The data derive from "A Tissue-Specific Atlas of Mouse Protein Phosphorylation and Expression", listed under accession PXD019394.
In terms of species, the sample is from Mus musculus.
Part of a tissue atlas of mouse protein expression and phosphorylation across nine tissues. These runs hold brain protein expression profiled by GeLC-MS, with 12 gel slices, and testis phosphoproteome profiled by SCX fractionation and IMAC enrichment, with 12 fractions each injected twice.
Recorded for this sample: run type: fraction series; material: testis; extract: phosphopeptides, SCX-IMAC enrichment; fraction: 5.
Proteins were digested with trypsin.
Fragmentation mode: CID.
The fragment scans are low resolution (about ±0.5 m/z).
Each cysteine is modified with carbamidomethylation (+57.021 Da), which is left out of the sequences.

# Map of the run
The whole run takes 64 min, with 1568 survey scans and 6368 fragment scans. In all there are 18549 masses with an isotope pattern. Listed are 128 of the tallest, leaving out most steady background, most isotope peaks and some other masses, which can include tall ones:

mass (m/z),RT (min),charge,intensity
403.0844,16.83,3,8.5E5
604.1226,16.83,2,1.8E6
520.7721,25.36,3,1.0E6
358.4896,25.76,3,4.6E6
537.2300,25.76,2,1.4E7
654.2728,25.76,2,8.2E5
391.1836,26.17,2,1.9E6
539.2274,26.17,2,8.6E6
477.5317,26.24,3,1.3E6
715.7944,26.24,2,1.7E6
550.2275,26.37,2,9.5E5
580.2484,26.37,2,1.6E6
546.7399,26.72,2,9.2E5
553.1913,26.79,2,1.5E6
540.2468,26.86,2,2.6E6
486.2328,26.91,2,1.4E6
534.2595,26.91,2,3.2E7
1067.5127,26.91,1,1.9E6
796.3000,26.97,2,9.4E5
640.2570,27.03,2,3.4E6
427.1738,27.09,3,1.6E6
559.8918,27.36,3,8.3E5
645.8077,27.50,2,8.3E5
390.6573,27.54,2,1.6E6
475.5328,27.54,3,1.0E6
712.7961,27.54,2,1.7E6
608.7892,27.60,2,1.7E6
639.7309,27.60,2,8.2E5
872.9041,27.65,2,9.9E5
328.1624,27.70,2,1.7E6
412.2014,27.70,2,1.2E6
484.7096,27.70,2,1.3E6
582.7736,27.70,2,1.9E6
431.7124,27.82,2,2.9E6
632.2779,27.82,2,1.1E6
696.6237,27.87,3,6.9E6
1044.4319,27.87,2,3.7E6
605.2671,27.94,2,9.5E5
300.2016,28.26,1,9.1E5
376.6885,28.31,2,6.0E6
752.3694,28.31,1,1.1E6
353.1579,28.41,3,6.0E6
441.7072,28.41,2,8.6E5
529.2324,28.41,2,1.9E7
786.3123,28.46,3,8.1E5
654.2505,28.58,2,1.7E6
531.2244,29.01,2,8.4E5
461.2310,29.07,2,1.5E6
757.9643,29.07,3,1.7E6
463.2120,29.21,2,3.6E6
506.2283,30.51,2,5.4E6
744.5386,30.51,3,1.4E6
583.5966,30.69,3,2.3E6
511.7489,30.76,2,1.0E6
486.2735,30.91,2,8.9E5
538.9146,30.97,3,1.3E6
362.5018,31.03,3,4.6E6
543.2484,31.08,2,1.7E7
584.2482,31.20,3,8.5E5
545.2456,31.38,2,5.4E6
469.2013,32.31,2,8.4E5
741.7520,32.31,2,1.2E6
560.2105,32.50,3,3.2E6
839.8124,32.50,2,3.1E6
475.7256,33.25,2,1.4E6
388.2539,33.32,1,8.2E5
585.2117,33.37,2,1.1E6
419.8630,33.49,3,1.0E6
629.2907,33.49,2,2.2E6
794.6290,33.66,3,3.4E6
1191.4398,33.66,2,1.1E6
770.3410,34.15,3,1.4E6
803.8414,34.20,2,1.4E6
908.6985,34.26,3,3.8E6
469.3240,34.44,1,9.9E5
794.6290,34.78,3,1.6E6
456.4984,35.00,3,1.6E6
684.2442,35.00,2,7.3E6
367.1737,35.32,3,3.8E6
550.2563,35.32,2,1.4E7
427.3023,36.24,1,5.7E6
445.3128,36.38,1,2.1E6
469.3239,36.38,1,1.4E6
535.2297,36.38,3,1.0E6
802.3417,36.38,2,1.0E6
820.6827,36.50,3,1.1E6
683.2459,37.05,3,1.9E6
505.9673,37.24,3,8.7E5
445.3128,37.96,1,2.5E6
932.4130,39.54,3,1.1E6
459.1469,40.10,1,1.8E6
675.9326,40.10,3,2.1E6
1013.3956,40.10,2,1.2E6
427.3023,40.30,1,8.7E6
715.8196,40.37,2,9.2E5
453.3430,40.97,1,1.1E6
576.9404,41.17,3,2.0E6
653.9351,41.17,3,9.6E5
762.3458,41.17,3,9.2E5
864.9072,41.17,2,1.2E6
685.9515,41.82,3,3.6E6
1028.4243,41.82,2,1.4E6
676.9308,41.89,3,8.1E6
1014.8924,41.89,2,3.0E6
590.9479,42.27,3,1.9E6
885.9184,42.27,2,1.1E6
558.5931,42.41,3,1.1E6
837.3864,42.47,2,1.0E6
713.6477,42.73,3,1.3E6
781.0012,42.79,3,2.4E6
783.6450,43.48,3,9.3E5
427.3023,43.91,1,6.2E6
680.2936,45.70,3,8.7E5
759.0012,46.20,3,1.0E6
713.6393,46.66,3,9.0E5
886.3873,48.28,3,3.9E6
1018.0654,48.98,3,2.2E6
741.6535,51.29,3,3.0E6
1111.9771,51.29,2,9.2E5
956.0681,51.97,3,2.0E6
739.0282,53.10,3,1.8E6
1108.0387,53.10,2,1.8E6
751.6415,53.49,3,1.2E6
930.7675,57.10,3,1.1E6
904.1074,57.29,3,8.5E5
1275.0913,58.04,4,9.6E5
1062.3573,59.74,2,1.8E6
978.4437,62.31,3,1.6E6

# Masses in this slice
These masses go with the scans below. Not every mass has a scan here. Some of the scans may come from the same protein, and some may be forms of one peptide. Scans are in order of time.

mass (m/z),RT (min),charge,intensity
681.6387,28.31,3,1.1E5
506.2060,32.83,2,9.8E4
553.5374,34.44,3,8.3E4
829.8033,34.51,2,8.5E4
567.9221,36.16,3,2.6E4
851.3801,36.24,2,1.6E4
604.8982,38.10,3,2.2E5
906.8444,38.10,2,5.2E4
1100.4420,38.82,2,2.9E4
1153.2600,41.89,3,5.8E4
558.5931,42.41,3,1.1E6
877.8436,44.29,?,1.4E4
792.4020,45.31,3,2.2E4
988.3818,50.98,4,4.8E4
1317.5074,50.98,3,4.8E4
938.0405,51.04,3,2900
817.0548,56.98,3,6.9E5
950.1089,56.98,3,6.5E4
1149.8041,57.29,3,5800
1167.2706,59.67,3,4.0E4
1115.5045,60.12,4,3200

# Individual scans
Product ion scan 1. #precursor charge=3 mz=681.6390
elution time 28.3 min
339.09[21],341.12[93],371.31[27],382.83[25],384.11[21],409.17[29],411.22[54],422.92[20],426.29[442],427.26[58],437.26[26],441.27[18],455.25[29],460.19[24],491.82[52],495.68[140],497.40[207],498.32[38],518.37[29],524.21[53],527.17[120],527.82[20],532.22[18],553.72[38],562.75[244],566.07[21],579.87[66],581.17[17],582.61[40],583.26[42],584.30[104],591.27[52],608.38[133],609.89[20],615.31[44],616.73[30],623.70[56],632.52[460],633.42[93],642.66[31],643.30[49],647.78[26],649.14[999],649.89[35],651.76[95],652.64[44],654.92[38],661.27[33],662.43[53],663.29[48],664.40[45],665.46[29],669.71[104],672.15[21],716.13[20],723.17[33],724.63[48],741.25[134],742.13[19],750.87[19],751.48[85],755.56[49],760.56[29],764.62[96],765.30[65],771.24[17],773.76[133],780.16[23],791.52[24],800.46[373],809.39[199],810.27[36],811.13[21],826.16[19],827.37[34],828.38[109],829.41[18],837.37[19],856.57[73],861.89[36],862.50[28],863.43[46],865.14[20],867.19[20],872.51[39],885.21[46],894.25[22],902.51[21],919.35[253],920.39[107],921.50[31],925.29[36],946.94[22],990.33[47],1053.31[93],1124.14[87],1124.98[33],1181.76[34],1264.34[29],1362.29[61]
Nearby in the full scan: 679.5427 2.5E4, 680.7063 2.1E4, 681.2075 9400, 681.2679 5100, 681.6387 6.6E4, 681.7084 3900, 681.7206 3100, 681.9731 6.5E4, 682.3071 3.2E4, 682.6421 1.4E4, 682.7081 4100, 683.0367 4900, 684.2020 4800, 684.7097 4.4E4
Peak assignments:
341.12: y7(2+)
426.29: y4
427.26: y4 isotope
495.68: y10(2+)
497.40: y5
498.32: y5 isotope
524.21: b9-H2O
527.17: b16(2+)
562.75: b17(2+)
584.30: y6
608.38: y13(2+)
632.52: b19-H3PO4(2+)
649.14: prec-H3PO4(3+)
651.76: y14(2+)
741.25: b12
742.13: b12 isotope
751.48: y17(2+)
773.76: b21(2+)
800.46: b22-H2O(2+)
828.38: b13
829.41: b13 isotope
885.21: b14
919.35: y9
920.39: y9 isotope
990.33: y10
1053.31: b16
Hits: {"AGGGAGGGGGAASGPAAGT(+79.97)PSAPGPR": "almost certain"}

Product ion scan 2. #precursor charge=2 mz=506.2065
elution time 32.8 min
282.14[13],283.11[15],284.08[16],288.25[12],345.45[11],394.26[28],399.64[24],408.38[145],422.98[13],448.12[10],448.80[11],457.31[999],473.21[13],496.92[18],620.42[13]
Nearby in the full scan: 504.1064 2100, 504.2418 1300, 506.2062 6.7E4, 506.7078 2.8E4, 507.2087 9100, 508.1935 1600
Peak assignments:
394.26: y6(2+)
457.31: prec-H3PO4(2+)
Hits: {"S(+79.97)GS(+79.97)FGKLR": "highly likely"}

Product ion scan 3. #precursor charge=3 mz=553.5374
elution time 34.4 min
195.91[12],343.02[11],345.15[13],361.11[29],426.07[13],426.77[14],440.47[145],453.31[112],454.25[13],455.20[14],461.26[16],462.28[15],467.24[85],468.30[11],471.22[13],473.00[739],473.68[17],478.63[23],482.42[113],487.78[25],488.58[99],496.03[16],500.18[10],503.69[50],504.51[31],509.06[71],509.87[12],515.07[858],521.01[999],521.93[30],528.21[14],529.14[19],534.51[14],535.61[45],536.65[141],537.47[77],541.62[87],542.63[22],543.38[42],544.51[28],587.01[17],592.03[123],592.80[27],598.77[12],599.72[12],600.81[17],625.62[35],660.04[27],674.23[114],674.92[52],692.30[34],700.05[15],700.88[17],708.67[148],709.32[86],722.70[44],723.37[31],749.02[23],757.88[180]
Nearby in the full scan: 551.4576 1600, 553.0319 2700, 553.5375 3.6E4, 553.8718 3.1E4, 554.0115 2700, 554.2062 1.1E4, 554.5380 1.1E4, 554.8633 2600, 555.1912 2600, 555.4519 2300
Peak assignments:
453.31: y7(2+)
473.00: y11-H3PO4(3+)
487.78: y8-H3PO4(2+)
521.01: prec-H3PO4(3+)
536.65: y8(2+)
541.62: b9(2+)
592.03: y9-H2O(2+)
674.23: y10(2+) or y5-H2O
692.30: y5
708.67: y11-H3PO4(2+)
757.88: y11(2+)
Hits: {"GSS(+79.97)FQS(+79.97)GRDDTWR": "almost certain"}

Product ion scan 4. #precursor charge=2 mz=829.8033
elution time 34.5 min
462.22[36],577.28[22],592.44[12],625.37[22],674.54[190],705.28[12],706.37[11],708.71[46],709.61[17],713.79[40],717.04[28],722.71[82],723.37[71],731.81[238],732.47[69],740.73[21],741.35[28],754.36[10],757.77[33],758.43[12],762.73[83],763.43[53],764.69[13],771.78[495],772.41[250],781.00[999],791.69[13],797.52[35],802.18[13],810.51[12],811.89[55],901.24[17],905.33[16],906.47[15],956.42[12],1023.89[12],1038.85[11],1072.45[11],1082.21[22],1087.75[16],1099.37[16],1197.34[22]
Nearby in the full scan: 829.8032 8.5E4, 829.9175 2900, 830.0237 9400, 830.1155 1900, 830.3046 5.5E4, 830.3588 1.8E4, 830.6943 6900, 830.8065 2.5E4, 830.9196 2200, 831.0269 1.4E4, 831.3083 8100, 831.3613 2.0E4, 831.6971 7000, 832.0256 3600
Peak assignments:
462.22: y3
577.28: y4
625.37: y10-H3PO4(2+)
674.54: y10(2+)
708.71: y11-H3PO4(2+)
757.77: y11(2+)
781.00: prec-H3PO4(2+)
1082.21: b9
1099.37: b10-H3PO4
1197.34: b10
Hits: {"GSS(+79.97)FQS(+79.97)GRDDTWR": "almost certain"}

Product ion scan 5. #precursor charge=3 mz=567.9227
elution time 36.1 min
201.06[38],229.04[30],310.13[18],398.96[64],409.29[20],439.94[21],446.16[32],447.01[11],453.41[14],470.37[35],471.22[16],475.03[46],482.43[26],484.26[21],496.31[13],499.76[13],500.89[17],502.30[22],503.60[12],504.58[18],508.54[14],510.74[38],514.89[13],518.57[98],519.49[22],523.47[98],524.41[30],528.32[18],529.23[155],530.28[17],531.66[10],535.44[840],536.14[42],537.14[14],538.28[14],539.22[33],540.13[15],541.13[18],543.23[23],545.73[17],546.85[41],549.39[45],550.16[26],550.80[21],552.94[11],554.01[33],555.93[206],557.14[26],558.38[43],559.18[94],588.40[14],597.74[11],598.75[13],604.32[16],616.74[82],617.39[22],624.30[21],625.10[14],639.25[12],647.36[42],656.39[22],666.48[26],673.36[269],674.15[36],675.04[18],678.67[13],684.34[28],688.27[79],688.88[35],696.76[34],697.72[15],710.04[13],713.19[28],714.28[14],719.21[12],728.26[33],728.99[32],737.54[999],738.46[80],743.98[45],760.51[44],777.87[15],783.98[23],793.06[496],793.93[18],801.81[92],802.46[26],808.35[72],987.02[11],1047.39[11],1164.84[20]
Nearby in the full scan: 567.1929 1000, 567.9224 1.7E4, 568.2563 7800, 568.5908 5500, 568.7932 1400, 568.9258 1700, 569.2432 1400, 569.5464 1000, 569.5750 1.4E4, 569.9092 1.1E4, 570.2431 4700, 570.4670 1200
Peak assignments:
201.06: a2
229.04: b2
398.96: b8-H3PO4(2+)
446.16: y7-H3PO4(2+)
470.37: b4
523.47: y8(2+)
529.23: y13-H2O(3+) or y13-NH3(3+)
535.44: prec-H3PO4(3+)
539.22: y9-H3PO4(2+)
616.74: y10(2+)
624.30: y11-H3PO4(2+)
647.36: b11(2+)
656.39: b6
673.36: y11(2+)
696.76: b12(2+)
737.54: y12(2+)
793.06: y13-H2O(2+)
801.81: y13(2+)
808.35: y6
Hits: {"VEKIGEGT(+79.97)Y(+79.97)GVVYK": "almost certain"}

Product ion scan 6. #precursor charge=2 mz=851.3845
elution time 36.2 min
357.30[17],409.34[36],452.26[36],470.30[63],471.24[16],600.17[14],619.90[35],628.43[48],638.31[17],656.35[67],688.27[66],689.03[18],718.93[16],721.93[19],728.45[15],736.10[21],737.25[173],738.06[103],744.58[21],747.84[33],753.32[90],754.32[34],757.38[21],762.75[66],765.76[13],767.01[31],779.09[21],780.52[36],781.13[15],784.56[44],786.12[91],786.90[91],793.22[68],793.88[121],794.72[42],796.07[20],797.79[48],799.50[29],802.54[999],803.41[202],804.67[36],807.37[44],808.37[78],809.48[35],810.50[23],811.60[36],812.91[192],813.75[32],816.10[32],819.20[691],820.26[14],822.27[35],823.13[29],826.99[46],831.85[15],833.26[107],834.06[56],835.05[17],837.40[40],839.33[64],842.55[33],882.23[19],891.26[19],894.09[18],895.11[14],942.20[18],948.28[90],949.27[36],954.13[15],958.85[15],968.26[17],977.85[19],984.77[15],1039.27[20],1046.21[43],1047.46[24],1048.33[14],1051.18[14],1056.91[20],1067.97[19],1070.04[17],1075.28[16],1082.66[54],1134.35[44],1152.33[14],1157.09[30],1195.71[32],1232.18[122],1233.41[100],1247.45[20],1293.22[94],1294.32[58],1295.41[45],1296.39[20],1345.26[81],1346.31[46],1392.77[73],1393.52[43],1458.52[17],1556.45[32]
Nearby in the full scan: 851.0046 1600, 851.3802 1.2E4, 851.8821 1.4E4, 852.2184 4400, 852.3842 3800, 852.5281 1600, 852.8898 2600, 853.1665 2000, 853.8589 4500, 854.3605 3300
The same neutral mass as scan 5, at another charge and at about the same time. Recurring here: that scan's b4, b6, y6 and y12(2+).
Peak assignments:
409.34: y3
452.26: b4-H2O
470.30: b4
471.24: b4 isotope
628.43: a6
656.35: b6
737.25: y12(2+)
753.32: y13-H3PO4(2+)
802.54: prec-H3PO4(2+)
808.37: y6
809.48: y6 isotope
842.55: prec-H2O(2+)
948.28: y8-H3PO4
949.27: y8-H3PO4 isotope
1039.27: b9-H3PO4
1134.35: y10-H3PO4
1195.71: b11-H3PO4
1232.18: y10
1293.22: b11
1294.32: b11 isotope
1345.26: y11
1346.31: y11 isotope
1392.77: b12
Hits: {"VEKIGEGT(+79.97)Y(+79.97)GVVYK": "almost certain"}

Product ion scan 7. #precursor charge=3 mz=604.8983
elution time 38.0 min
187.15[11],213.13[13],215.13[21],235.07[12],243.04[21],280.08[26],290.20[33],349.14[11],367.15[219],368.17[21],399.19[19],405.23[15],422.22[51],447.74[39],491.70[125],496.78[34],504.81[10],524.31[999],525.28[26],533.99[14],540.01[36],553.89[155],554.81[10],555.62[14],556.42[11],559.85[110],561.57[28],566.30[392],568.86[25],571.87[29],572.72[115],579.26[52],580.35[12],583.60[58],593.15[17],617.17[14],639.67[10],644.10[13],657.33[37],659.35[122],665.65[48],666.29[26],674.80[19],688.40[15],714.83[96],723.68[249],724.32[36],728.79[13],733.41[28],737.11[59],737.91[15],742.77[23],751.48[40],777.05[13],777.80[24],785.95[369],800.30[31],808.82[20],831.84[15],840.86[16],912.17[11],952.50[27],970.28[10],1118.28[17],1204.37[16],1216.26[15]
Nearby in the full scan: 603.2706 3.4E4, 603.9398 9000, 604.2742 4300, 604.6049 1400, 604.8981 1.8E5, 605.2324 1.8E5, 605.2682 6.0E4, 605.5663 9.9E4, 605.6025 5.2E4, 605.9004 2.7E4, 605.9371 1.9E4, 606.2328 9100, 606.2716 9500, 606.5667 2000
Peak assignments:
215.13: a2
243.04: b2
290.20: y5(2+)
367.15: y3
368.17: y3 isotope
422.22: y7(2+)
491.70: y12-H3PO4(3+) or y11(3+)
496.78: y8-H2O(2+)
524.31: y12(3+)
568.86: b9-H3PO4(2+)
572.72: prec-H3PO4(3+)
579.26: y5
580.35: y5 isotope
583.60: y9(2+)
666.29: b10(2+)
714.83: b11-H2O(2+)
723.68: b11(2+) or b12-H3PO4(2+)
785.95: y12(2+)
Hits: {"ELPCFRS(+79.97)PS(+79.97)PDPHN": "almost certain"}

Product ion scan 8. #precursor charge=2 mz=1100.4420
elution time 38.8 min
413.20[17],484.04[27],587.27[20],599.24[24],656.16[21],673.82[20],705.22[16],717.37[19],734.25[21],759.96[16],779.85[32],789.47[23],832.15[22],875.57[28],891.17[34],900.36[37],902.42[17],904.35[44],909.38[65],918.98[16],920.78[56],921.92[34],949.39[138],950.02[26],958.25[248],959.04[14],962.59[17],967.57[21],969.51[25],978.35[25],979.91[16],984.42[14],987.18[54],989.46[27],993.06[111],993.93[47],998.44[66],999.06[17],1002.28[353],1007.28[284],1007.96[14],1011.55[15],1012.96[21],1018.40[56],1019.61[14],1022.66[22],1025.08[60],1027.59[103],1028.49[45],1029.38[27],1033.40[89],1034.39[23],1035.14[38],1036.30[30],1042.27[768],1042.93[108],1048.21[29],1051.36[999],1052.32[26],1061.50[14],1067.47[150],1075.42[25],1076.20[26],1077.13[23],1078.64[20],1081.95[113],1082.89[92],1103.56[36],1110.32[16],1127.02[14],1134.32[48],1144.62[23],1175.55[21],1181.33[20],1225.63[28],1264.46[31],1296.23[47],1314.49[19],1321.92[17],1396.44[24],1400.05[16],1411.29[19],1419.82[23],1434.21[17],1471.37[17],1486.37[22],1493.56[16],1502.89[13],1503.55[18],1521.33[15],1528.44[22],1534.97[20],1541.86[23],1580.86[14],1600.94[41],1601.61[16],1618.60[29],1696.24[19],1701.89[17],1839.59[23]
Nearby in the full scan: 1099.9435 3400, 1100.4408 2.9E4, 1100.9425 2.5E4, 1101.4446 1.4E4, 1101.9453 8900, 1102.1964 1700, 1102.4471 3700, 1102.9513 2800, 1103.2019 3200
Peak assignments:
484.04: b5
599.24: b6
789.47: y6
904.35: y7
958.25: y17-H3PO4(2+)
978.35: b18-H3PO4(2+)
1002.28: y8-NH3
1007.28: y17(2+)
1027.59: b18(2+)
1048.21: b10-H2O
1051.36: prec-H3PO4(2+)
1134.32: y9
1181.33: b11
1296.23: b12
1503.55: y13-H3PO4
1618.60: y14-H3PO4
Hits: {"SVPTVDS(+79.97)GNEDDDSS(+79.97)FKIK": "about even", "SVPTVDS(+79.97)GNEDDDS(+79.97)SFKIK": "about even"}

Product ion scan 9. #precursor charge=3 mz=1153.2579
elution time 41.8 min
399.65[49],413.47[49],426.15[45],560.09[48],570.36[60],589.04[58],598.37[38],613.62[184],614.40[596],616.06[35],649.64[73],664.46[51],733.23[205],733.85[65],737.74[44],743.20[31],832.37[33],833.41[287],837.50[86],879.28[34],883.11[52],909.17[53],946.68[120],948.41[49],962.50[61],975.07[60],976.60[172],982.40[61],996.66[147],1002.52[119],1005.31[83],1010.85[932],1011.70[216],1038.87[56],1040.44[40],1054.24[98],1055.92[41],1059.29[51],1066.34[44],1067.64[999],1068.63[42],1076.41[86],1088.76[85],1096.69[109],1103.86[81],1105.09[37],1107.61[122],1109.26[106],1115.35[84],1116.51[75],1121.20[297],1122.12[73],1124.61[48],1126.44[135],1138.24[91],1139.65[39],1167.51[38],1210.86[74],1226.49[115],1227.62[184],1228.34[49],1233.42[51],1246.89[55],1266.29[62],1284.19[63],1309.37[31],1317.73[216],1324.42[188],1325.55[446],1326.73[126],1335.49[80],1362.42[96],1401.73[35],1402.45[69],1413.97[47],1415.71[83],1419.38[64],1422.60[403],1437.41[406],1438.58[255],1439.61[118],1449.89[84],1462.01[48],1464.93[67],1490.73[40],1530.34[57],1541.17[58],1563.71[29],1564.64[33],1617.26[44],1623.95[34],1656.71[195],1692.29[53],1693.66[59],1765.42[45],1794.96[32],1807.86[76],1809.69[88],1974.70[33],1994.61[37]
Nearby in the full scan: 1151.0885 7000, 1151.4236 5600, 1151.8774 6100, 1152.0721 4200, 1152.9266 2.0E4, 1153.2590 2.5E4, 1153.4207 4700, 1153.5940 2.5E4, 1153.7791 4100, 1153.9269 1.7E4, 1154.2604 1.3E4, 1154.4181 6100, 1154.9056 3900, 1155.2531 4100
Peak assignments: no assignments
Hits: no confident match

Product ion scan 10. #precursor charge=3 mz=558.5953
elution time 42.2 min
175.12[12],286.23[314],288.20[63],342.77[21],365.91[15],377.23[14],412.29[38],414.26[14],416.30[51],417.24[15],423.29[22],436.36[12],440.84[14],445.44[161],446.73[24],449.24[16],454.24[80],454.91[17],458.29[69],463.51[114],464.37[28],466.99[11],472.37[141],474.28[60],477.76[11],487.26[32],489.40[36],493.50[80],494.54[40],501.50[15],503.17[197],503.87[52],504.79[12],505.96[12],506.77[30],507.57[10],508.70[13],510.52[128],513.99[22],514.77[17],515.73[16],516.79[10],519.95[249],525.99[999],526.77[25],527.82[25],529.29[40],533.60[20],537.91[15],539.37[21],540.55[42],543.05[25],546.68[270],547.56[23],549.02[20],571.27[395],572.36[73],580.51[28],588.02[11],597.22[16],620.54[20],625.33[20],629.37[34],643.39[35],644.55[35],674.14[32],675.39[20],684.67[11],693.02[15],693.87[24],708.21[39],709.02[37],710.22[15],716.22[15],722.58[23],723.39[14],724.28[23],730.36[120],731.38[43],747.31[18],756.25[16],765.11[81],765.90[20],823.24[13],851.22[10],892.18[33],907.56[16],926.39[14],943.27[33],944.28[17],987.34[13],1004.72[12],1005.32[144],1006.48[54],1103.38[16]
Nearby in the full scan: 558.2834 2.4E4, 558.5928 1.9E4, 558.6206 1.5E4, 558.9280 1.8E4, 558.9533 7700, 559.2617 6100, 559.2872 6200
Peak assignments:
286.23: y5(2+)
288.20: y2
412.29: b7(2+)
446.73: b8-H3PO4(2+)
474.28: y4
503.17: b9-H3PO4(2+)
510.52: y9-H2O(2+)
513.99: y10-H3PO4(2+)
525.99: prec-H3PO4(3+)
539.37: b5-H3PO4
571.27: y5
572.36: y5 isotope
580.51: b11-H3PO4(2+)
629.37: b11(2+)
693.87: b12(2+)
708.21: b6
724.28: y12(2+)
1005.32: b9-H3PO4
1006.48: b9-H3PO4 isotope
Hits: {"LLRS(+79.97)SADS(+79.97)LPGELR": "about even", "LLRSS(+79.97)ADS(+79.97)LPGELR": "about even"}

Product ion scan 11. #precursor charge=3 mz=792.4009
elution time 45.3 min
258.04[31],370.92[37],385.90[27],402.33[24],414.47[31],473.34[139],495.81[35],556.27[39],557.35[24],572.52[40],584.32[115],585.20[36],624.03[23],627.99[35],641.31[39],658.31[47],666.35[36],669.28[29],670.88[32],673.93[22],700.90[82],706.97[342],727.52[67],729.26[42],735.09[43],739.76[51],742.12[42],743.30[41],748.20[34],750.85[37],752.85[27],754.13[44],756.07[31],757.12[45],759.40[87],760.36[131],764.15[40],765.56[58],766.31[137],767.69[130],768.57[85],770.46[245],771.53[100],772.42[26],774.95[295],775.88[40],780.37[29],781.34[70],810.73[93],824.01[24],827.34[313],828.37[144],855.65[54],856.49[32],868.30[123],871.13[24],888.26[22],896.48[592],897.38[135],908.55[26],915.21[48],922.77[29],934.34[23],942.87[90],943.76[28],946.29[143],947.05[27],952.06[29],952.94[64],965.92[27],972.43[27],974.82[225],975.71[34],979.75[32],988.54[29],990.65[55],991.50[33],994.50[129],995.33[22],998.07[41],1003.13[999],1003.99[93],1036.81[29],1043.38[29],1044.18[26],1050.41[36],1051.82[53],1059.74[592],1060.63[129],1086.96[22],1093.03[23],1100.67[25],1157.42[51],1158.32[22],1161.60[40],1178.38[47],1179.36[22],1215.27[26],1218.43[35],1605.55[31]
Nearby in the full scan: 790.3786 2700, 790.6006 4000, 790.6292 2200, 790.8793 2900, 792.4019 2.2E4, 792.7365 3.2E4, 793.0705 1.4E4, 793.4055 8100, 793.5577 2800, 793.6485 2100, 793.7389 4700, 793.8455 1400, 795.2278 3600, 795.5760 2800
Peak assignments:
258.04: b2
402.33: y3
473.34: y4
584.32: b6
585.20: b6 isotope
641.31: b7
666.35: y13(2+)
700.90: y21-H2O(3+)
706.97: y21(3+)
766.31: b15-H2O(2+) or b15-NH3(2+)
770.46: y7
771.53: y7 isotope
774.95: b15(2+)
810.73: y15(2+)
827.34: y8
828.37: y8 isotope
868.30: y16(2+)
896.48: y17(2+)
942.87: b19-H2O(2+)
946.29: y18(2+)
952.06: b19(2+)
974.82: y19(2+)
990.65: y9
991.50: y9 isotope
1003.13: y20(2+)
1059.74: y21(2+)
1161.60: y11
Hits: {"AWIGGVGDCKLGGNYGPTVAVQR": "almost certain"}

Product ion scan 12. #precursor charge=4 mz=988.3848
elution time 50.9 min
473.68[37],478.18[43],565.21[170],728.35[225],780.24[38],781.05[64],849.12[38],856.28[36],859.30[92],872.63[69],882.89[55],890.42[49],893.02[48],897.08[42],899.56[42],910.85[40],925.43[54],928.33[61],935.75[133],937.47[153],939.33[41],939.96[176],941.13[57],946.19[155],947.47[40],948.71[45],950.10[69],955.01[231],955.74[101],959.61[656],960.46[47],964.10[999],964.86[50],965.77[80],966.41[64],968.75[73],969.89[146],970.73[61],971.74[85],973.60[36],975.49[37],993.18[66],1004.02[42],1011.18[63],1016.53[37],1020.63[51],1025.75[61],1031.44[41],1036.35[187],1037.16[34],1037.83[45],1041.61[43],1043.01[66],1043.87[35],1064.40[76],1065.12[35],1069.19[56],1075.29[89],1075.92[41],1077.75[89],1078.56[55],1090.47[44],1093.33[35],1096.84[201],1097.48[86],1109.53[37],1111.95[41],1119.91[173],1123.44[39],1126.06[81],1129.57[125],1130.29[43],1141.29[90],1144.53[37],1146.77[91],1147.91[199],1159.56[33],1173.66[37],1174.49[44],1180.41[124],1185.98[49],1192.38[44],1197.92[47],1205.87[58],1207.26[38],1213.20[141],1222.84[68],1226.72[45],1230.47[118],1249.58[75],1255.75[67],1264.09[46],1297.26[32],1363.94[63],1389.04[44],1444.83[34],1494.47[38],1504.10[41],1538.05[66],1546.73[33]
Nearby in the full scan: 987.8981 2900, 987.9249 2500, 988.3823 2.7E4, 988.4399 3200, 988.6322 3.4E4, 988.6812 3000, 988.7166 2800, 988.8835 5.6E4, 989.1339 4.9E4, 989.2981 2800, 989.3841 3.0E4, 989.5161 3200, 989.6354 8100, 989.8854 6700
Peak assignments:
478.18: y4
565.21: y5
728.35: y6
859.30: y7
890.42: b17-H3PO4(2+)
928.33: y8-H2O
946.19: y8
955.74: y16(2+)
964.10: prec-H3PO4(4+)
969.89: b26-H3PO4(3+)
971.74: b18-H3PO4(2+)
1075.29: b28(3+)
1077.75: b19(2+)
1096.84: b29-H3PO4(3+)
1109.53: y9
1111.95: b20-H3PO4(2+)
1126.06: b30-H3PO4(3+)
1129.57: b29(3+)
1147.91: b21-H3PO4(2+)
1213.20: y30(3+)
1230.47: b32(3+) or y31-H2O(3+)
Hits: {"ADGATS(+79.97)DDLDLHDDRLSYLS(+79.97)APGS(+79.97)EYSMYSTDSR": "about even", "ADGAT(+79.97)SDDLDLHDDRLSYLS(+79.97)APGS(+79.97)EYSMYSTDSR": "less likely", "ADGATSDDLDLHDDRLS(+79.97)YLS(+79.97)APGS(+79.97)EYSMYSTDSR": "less likely"}

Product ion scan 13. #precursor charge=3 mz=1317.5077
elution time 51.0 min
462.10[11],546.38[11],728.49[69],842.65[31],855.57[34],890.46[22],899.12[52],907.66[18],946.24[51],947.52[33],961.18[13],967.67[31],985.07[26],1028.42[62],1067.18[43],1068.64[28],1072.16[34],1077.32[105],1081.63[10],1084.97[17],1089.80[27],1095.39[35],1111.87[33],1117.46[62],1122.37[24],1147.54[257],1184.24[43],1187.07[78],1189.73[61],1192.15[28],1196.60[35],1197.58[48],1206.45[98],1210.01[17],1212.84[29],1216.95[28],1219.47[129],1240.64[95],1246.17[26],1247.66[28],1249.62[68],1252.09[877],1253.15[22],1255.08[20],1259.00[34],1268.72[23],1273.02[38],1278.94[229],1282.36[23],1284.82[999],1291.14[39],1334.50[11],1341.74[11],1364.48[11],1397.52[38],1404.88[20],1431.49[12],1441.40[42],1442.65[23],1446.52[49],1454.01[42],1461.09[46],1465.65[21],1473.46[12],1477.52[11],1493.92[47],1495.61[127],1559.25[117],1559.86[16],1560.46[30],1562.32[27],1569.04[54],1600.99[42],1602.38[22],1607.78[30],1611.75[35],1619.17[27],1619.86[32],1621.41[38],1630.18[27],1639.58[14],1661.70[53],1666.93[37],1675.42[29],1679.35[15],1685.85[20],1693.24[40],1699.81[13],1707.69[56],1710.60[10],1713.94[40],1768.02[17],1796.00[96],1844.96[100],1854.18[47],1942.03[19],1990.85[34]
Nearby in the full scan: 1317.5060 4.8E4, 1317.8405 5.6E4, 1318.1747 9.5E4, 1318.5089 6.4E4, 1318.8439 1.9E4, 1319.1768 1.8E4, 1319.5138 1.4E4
Peak assignments:
728.49: y6
890.46: b17-H3PO4(2+)
1072.16: y18-H3PO4(2+)
1077.32: b19(2+)
1147.54: b21-H3PO4(2+)
1206.45: y20-H3PO4(2+)
1284.82: prec-H3PO4(3+)
1446.52: y24-H3PO4(2+)
1454.01: b26-H3PO4(2+)
1495.61: y24(2+)
1559.25: y13
1796.00: b32-H3PO4(2+)
1844.96: b32(2+) or y31-H2O(2+)
1854.18: y31(2+)
Hits: {"ADGATSDDLDLHDDRLS(+79.97)YLS(+79.97)APGSEY(+79.97)SMYSTDSR": "about even", "ADGATSDDLDLHDDRLSY(+79.97)LS(+79.97)APGS(+79.97)EYSMYSTDSR": "less likely", "ADGATSDDLDLHDDRLSYLS(+79.97)APGS(+79.97)EY(+79.97)SMYSTDSR": "less likely", "ADGATSDDLDLHDDRLS(+79.97)Y(+79.97)LSAPGSEY(+79.97)SMYSTDSR": "less likely"}

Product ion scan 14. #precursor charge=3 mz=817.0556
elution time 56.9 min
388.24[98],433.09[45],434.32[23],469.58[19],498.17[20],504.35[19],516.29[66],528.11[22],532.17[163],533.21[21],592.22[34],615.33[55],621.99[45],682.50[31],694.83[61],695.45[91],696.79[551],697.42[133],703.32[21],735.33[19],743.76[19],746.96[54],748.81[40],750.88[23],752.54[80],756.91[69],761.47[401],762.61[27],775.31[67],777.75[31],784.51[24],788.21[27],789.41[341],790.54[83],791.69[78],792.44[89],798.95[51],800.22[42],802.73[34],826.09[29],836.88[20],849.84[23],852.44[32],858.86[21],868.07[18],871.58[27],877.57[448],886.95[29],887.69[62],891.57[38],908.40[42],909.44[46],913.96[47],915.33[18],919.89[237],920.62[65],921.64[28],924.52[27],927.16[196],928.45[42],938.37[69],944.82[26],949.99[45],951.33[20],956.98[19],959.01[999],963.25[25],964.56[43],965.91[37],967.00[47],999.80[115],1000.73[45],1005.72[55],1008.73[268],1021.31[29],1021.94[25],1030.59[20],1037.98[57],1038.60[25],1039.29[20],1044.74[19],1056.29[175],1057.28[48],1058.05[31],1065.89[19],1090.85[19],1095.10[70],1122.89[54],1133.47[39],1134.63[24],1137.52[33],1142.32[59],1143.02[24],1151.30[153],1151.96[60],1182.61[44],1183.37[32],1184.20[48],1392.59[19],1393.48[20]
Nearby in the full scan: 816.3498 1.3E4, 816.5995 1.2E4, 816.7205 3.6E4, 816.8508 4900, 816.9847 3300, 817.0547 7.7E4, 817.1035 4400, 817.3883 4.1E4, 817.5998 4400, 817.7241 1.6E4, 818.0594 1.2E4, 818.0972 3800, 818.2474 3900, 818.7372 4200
Peak assignments: no assignments
Hits: no reliable match

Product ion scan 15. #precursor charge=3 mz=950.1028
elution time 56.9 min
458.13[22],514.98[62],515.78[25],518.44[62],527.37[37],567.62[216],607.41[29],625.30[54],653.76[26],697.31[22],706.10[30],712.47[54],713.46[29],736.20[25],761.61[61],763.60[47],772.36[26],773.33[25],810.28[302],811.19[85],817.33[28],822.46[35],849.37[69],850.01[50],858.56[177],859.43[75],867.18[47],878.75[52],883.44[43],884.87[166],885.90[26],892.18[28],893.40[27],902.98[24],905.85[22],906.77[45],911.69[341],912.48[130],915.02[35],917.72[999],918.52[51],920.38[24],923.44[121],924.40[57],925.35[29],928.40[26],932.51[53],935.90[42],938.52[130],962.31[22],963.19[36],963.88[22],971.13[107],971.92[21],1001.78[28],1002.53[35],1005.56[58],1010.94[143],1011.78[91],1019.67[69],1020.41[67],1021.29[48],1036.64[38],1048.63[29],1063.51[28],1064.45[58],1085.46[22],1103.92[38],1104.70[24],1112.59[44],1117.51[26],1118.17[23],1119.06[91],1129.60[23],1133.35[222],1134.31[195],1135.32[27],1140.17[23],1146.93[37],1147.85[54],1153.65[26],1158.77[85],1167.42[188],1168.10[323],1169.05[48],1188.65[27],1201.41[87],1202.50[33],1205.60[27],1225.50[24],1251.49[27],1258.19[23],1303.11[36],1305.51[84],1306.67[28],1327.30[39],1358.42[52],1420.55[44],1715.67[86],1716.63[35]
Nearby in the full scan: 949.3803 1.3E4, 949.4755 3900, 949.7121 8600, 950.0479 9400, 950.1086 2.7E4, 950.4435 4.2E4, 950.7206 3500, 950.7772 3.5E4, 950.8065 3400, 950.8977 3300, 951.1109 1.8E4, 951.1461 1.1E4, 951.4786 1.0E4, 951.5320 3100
Peak assignments:
458.13: y3
567.62: y9(2+)
736.20: y5-NH3
772.36: b13(2+)
810.28: y6
811.19: y6 isotope
817.33: y15-H3PO4(2+)
822.46: b7
858.56: b15(2+)
917.72: prec-H3PO4(3+)
923.44: y7
924.40: y7 isotope
938.52: y8-H3PO4
971.13: b18-H3PO4(2+)
1010.94: b18-H2O(2+)
1048.63: b19(2+)
1063.51: b20-H3PO4(2+)
1112.59: b20(2+)
1117.51: b9
1119.06: y19(2+)
1133.35: y9
1134.31: y9 isotope
1146.93: b21-H3PO4(2+)
1158.77: y20-H2O(2+) or y20-NH3(2+)
1167.42: y20(2+)
1305.51: y11
1306.67: y11 isotope
1420.55: y12
1715.67: b15
1716.63: b15 isotope
Hits: {"LHYTPPLQS(+79.97)PITDGDPLLGQS(+79.97)PWR": "highly likely"}

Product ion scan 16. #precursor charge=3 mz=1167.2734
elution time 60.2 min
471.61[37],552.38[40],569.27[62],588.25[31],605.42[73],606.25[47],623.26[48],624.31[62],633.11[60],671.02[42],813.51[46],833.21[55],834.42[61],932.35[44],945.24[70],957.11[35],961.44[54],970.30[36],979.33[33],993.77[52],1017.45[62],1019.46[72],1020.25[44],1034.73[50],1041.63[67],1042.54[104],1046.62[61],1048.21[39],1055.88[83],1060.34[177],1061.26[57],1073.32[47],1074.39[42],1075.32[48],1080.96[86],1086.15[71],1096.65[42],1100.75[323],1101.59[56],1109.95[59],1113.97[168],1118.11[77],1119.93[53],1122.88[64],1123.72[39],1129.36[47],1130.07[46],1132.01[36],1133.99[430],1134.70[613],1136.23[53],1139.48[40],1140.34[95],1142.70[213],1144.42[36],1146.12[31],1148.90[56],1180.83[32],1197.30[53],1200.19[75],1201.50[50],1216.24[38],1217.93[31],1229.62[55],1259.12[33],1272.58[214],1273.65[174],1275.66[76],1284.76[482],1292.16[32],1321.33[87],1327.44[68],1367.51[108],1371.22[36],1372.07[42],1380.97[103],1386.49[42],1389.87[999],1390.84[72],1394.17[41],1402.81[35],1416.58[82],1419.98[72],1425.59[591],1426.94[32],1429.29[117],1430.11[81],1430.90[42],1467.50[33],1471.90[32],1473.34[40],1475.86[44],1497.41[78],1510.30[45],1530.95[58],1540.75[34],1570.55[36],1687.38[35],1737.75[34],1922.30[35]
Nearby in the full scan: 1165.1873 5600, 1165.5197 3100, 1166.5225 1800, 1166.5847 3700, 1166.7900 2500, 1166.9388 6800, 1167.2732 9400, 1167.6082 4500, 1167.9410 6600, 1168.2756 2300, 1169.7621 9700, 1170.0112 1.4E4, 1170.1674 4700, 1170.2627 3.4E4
Peak assignments:
552.38: b6-H3PO4
623.26: b7-H3PO4
1041.63: y10
1055.88: b23-H3PO4(2+) or b22(2+)
1100.75: y22(2+)
1134.70: prec-H3PO4(3+)
1180.83: b25-H3PO4(2+)
1284.76: y26(2+)
1380.97: y28-H2O(2+)
1389.87: y28(2+)
1416.58: y29-H2O(2+) or y29-NH3(2+)
1425.59: y29(2+)
1471.90: y14-H2O
1510.30: y31(2+)
Hits: {"NS(+79.97)PTGLAPLPALSPSALSPASTPHLPNLAAPSFPK via the M+1 peak": "more likely than not", "NSPT(+79.97)GLAPLPALSPSALSPASTPHLPNLAAPSFPK via the M+1 peak": "less likely"}

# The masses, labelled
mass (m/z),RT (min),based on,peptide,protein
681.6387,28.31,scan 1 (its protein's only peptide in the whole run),AGGGAGGGGGAASGPAAGT(+79.97)PSAPGPR,a variant or close relative of Ybx2 (rests on one peptide)
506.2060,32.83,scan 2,S(+79.97)GS(+79.97)FGKLR,Klc2
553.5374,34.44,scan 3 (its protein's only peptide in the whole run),GSS(+79.97)FQS(+79.97)GRDDTWR,Exoc2 (rests on one peptide)
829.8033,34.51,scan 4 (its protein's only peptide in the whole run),GSS(+79.97)FQS(+79.97)GRDDTWR,Exoc2 (rests on one peptide)
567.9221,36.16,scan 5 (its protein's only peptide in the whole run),VEKIGEGT(+79.97)Y(+79.97)GVVYK,Cdk2 (or a close relative) (rests on one peptide)
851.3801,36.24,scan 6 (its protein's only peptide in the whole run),VEKIGEGT(+79.97)Y(+79.97)GVVYK,Cdk2 (or a close relative) (rests on one peptide)
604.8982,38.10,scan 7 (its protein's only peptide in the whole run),ELPCFRS(+79.97)PS(+79.97)PDPHN,Tex19.2 (rests on one peptide)
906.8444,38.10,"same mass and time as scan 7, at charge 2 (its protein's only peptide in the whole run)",ELPCFRS(+79.97)PS(+79.97)PDPHN,Tex19.2 (rests on one peptide)
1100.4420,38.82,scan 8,SVPTVDS(+79.97)GNEDDDSS(+79.97)FKIK (site uncertain),Eif5b
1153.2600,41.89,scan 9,unassigned,-
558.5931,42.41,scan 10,LLRS(+79.97)SADS(+79.97)LPGELR (site uncertain),a variant or close relative of Ncoa5
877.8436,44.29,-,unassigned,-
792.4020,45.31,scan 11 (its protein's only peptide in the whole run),AWIGGVGDCKLGGNYGPTVAVQR,Bcat2 (rests on one peptide)
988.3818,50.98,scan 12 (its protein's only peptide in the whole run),ADGATS(+79.97)DDLDLHDDRLSYLS(+79.97)APGS(+79.97)EYSMYSTDSR (site uncertain),Tjp1 (rests on one peptide)
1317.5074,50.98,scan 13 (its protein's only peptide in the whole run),ADGATSDDLDLHDDRLS(+79.97)YLS(+79.97)APGSEY(+79.97)SMYSTDSR (site uncertain),Tjp1 (rests on one peptide)
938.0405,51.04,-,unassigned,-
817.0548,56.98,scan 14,unassigned,-
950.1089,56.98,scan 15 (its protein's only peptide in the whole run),LHYTPPLQS(+79.97)PITDGDPLLGQS(+79.97)PWR,Lin9 (rests on one peptide)
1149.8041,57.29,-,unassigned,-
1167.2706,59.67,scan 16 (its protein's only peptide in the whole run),NS(+79.97)PTGLAPLPALSPSALSPASTPHLPNLAAPSFPK via the M+1 peak (site uncertain),Fam193a (rests on one peptide)
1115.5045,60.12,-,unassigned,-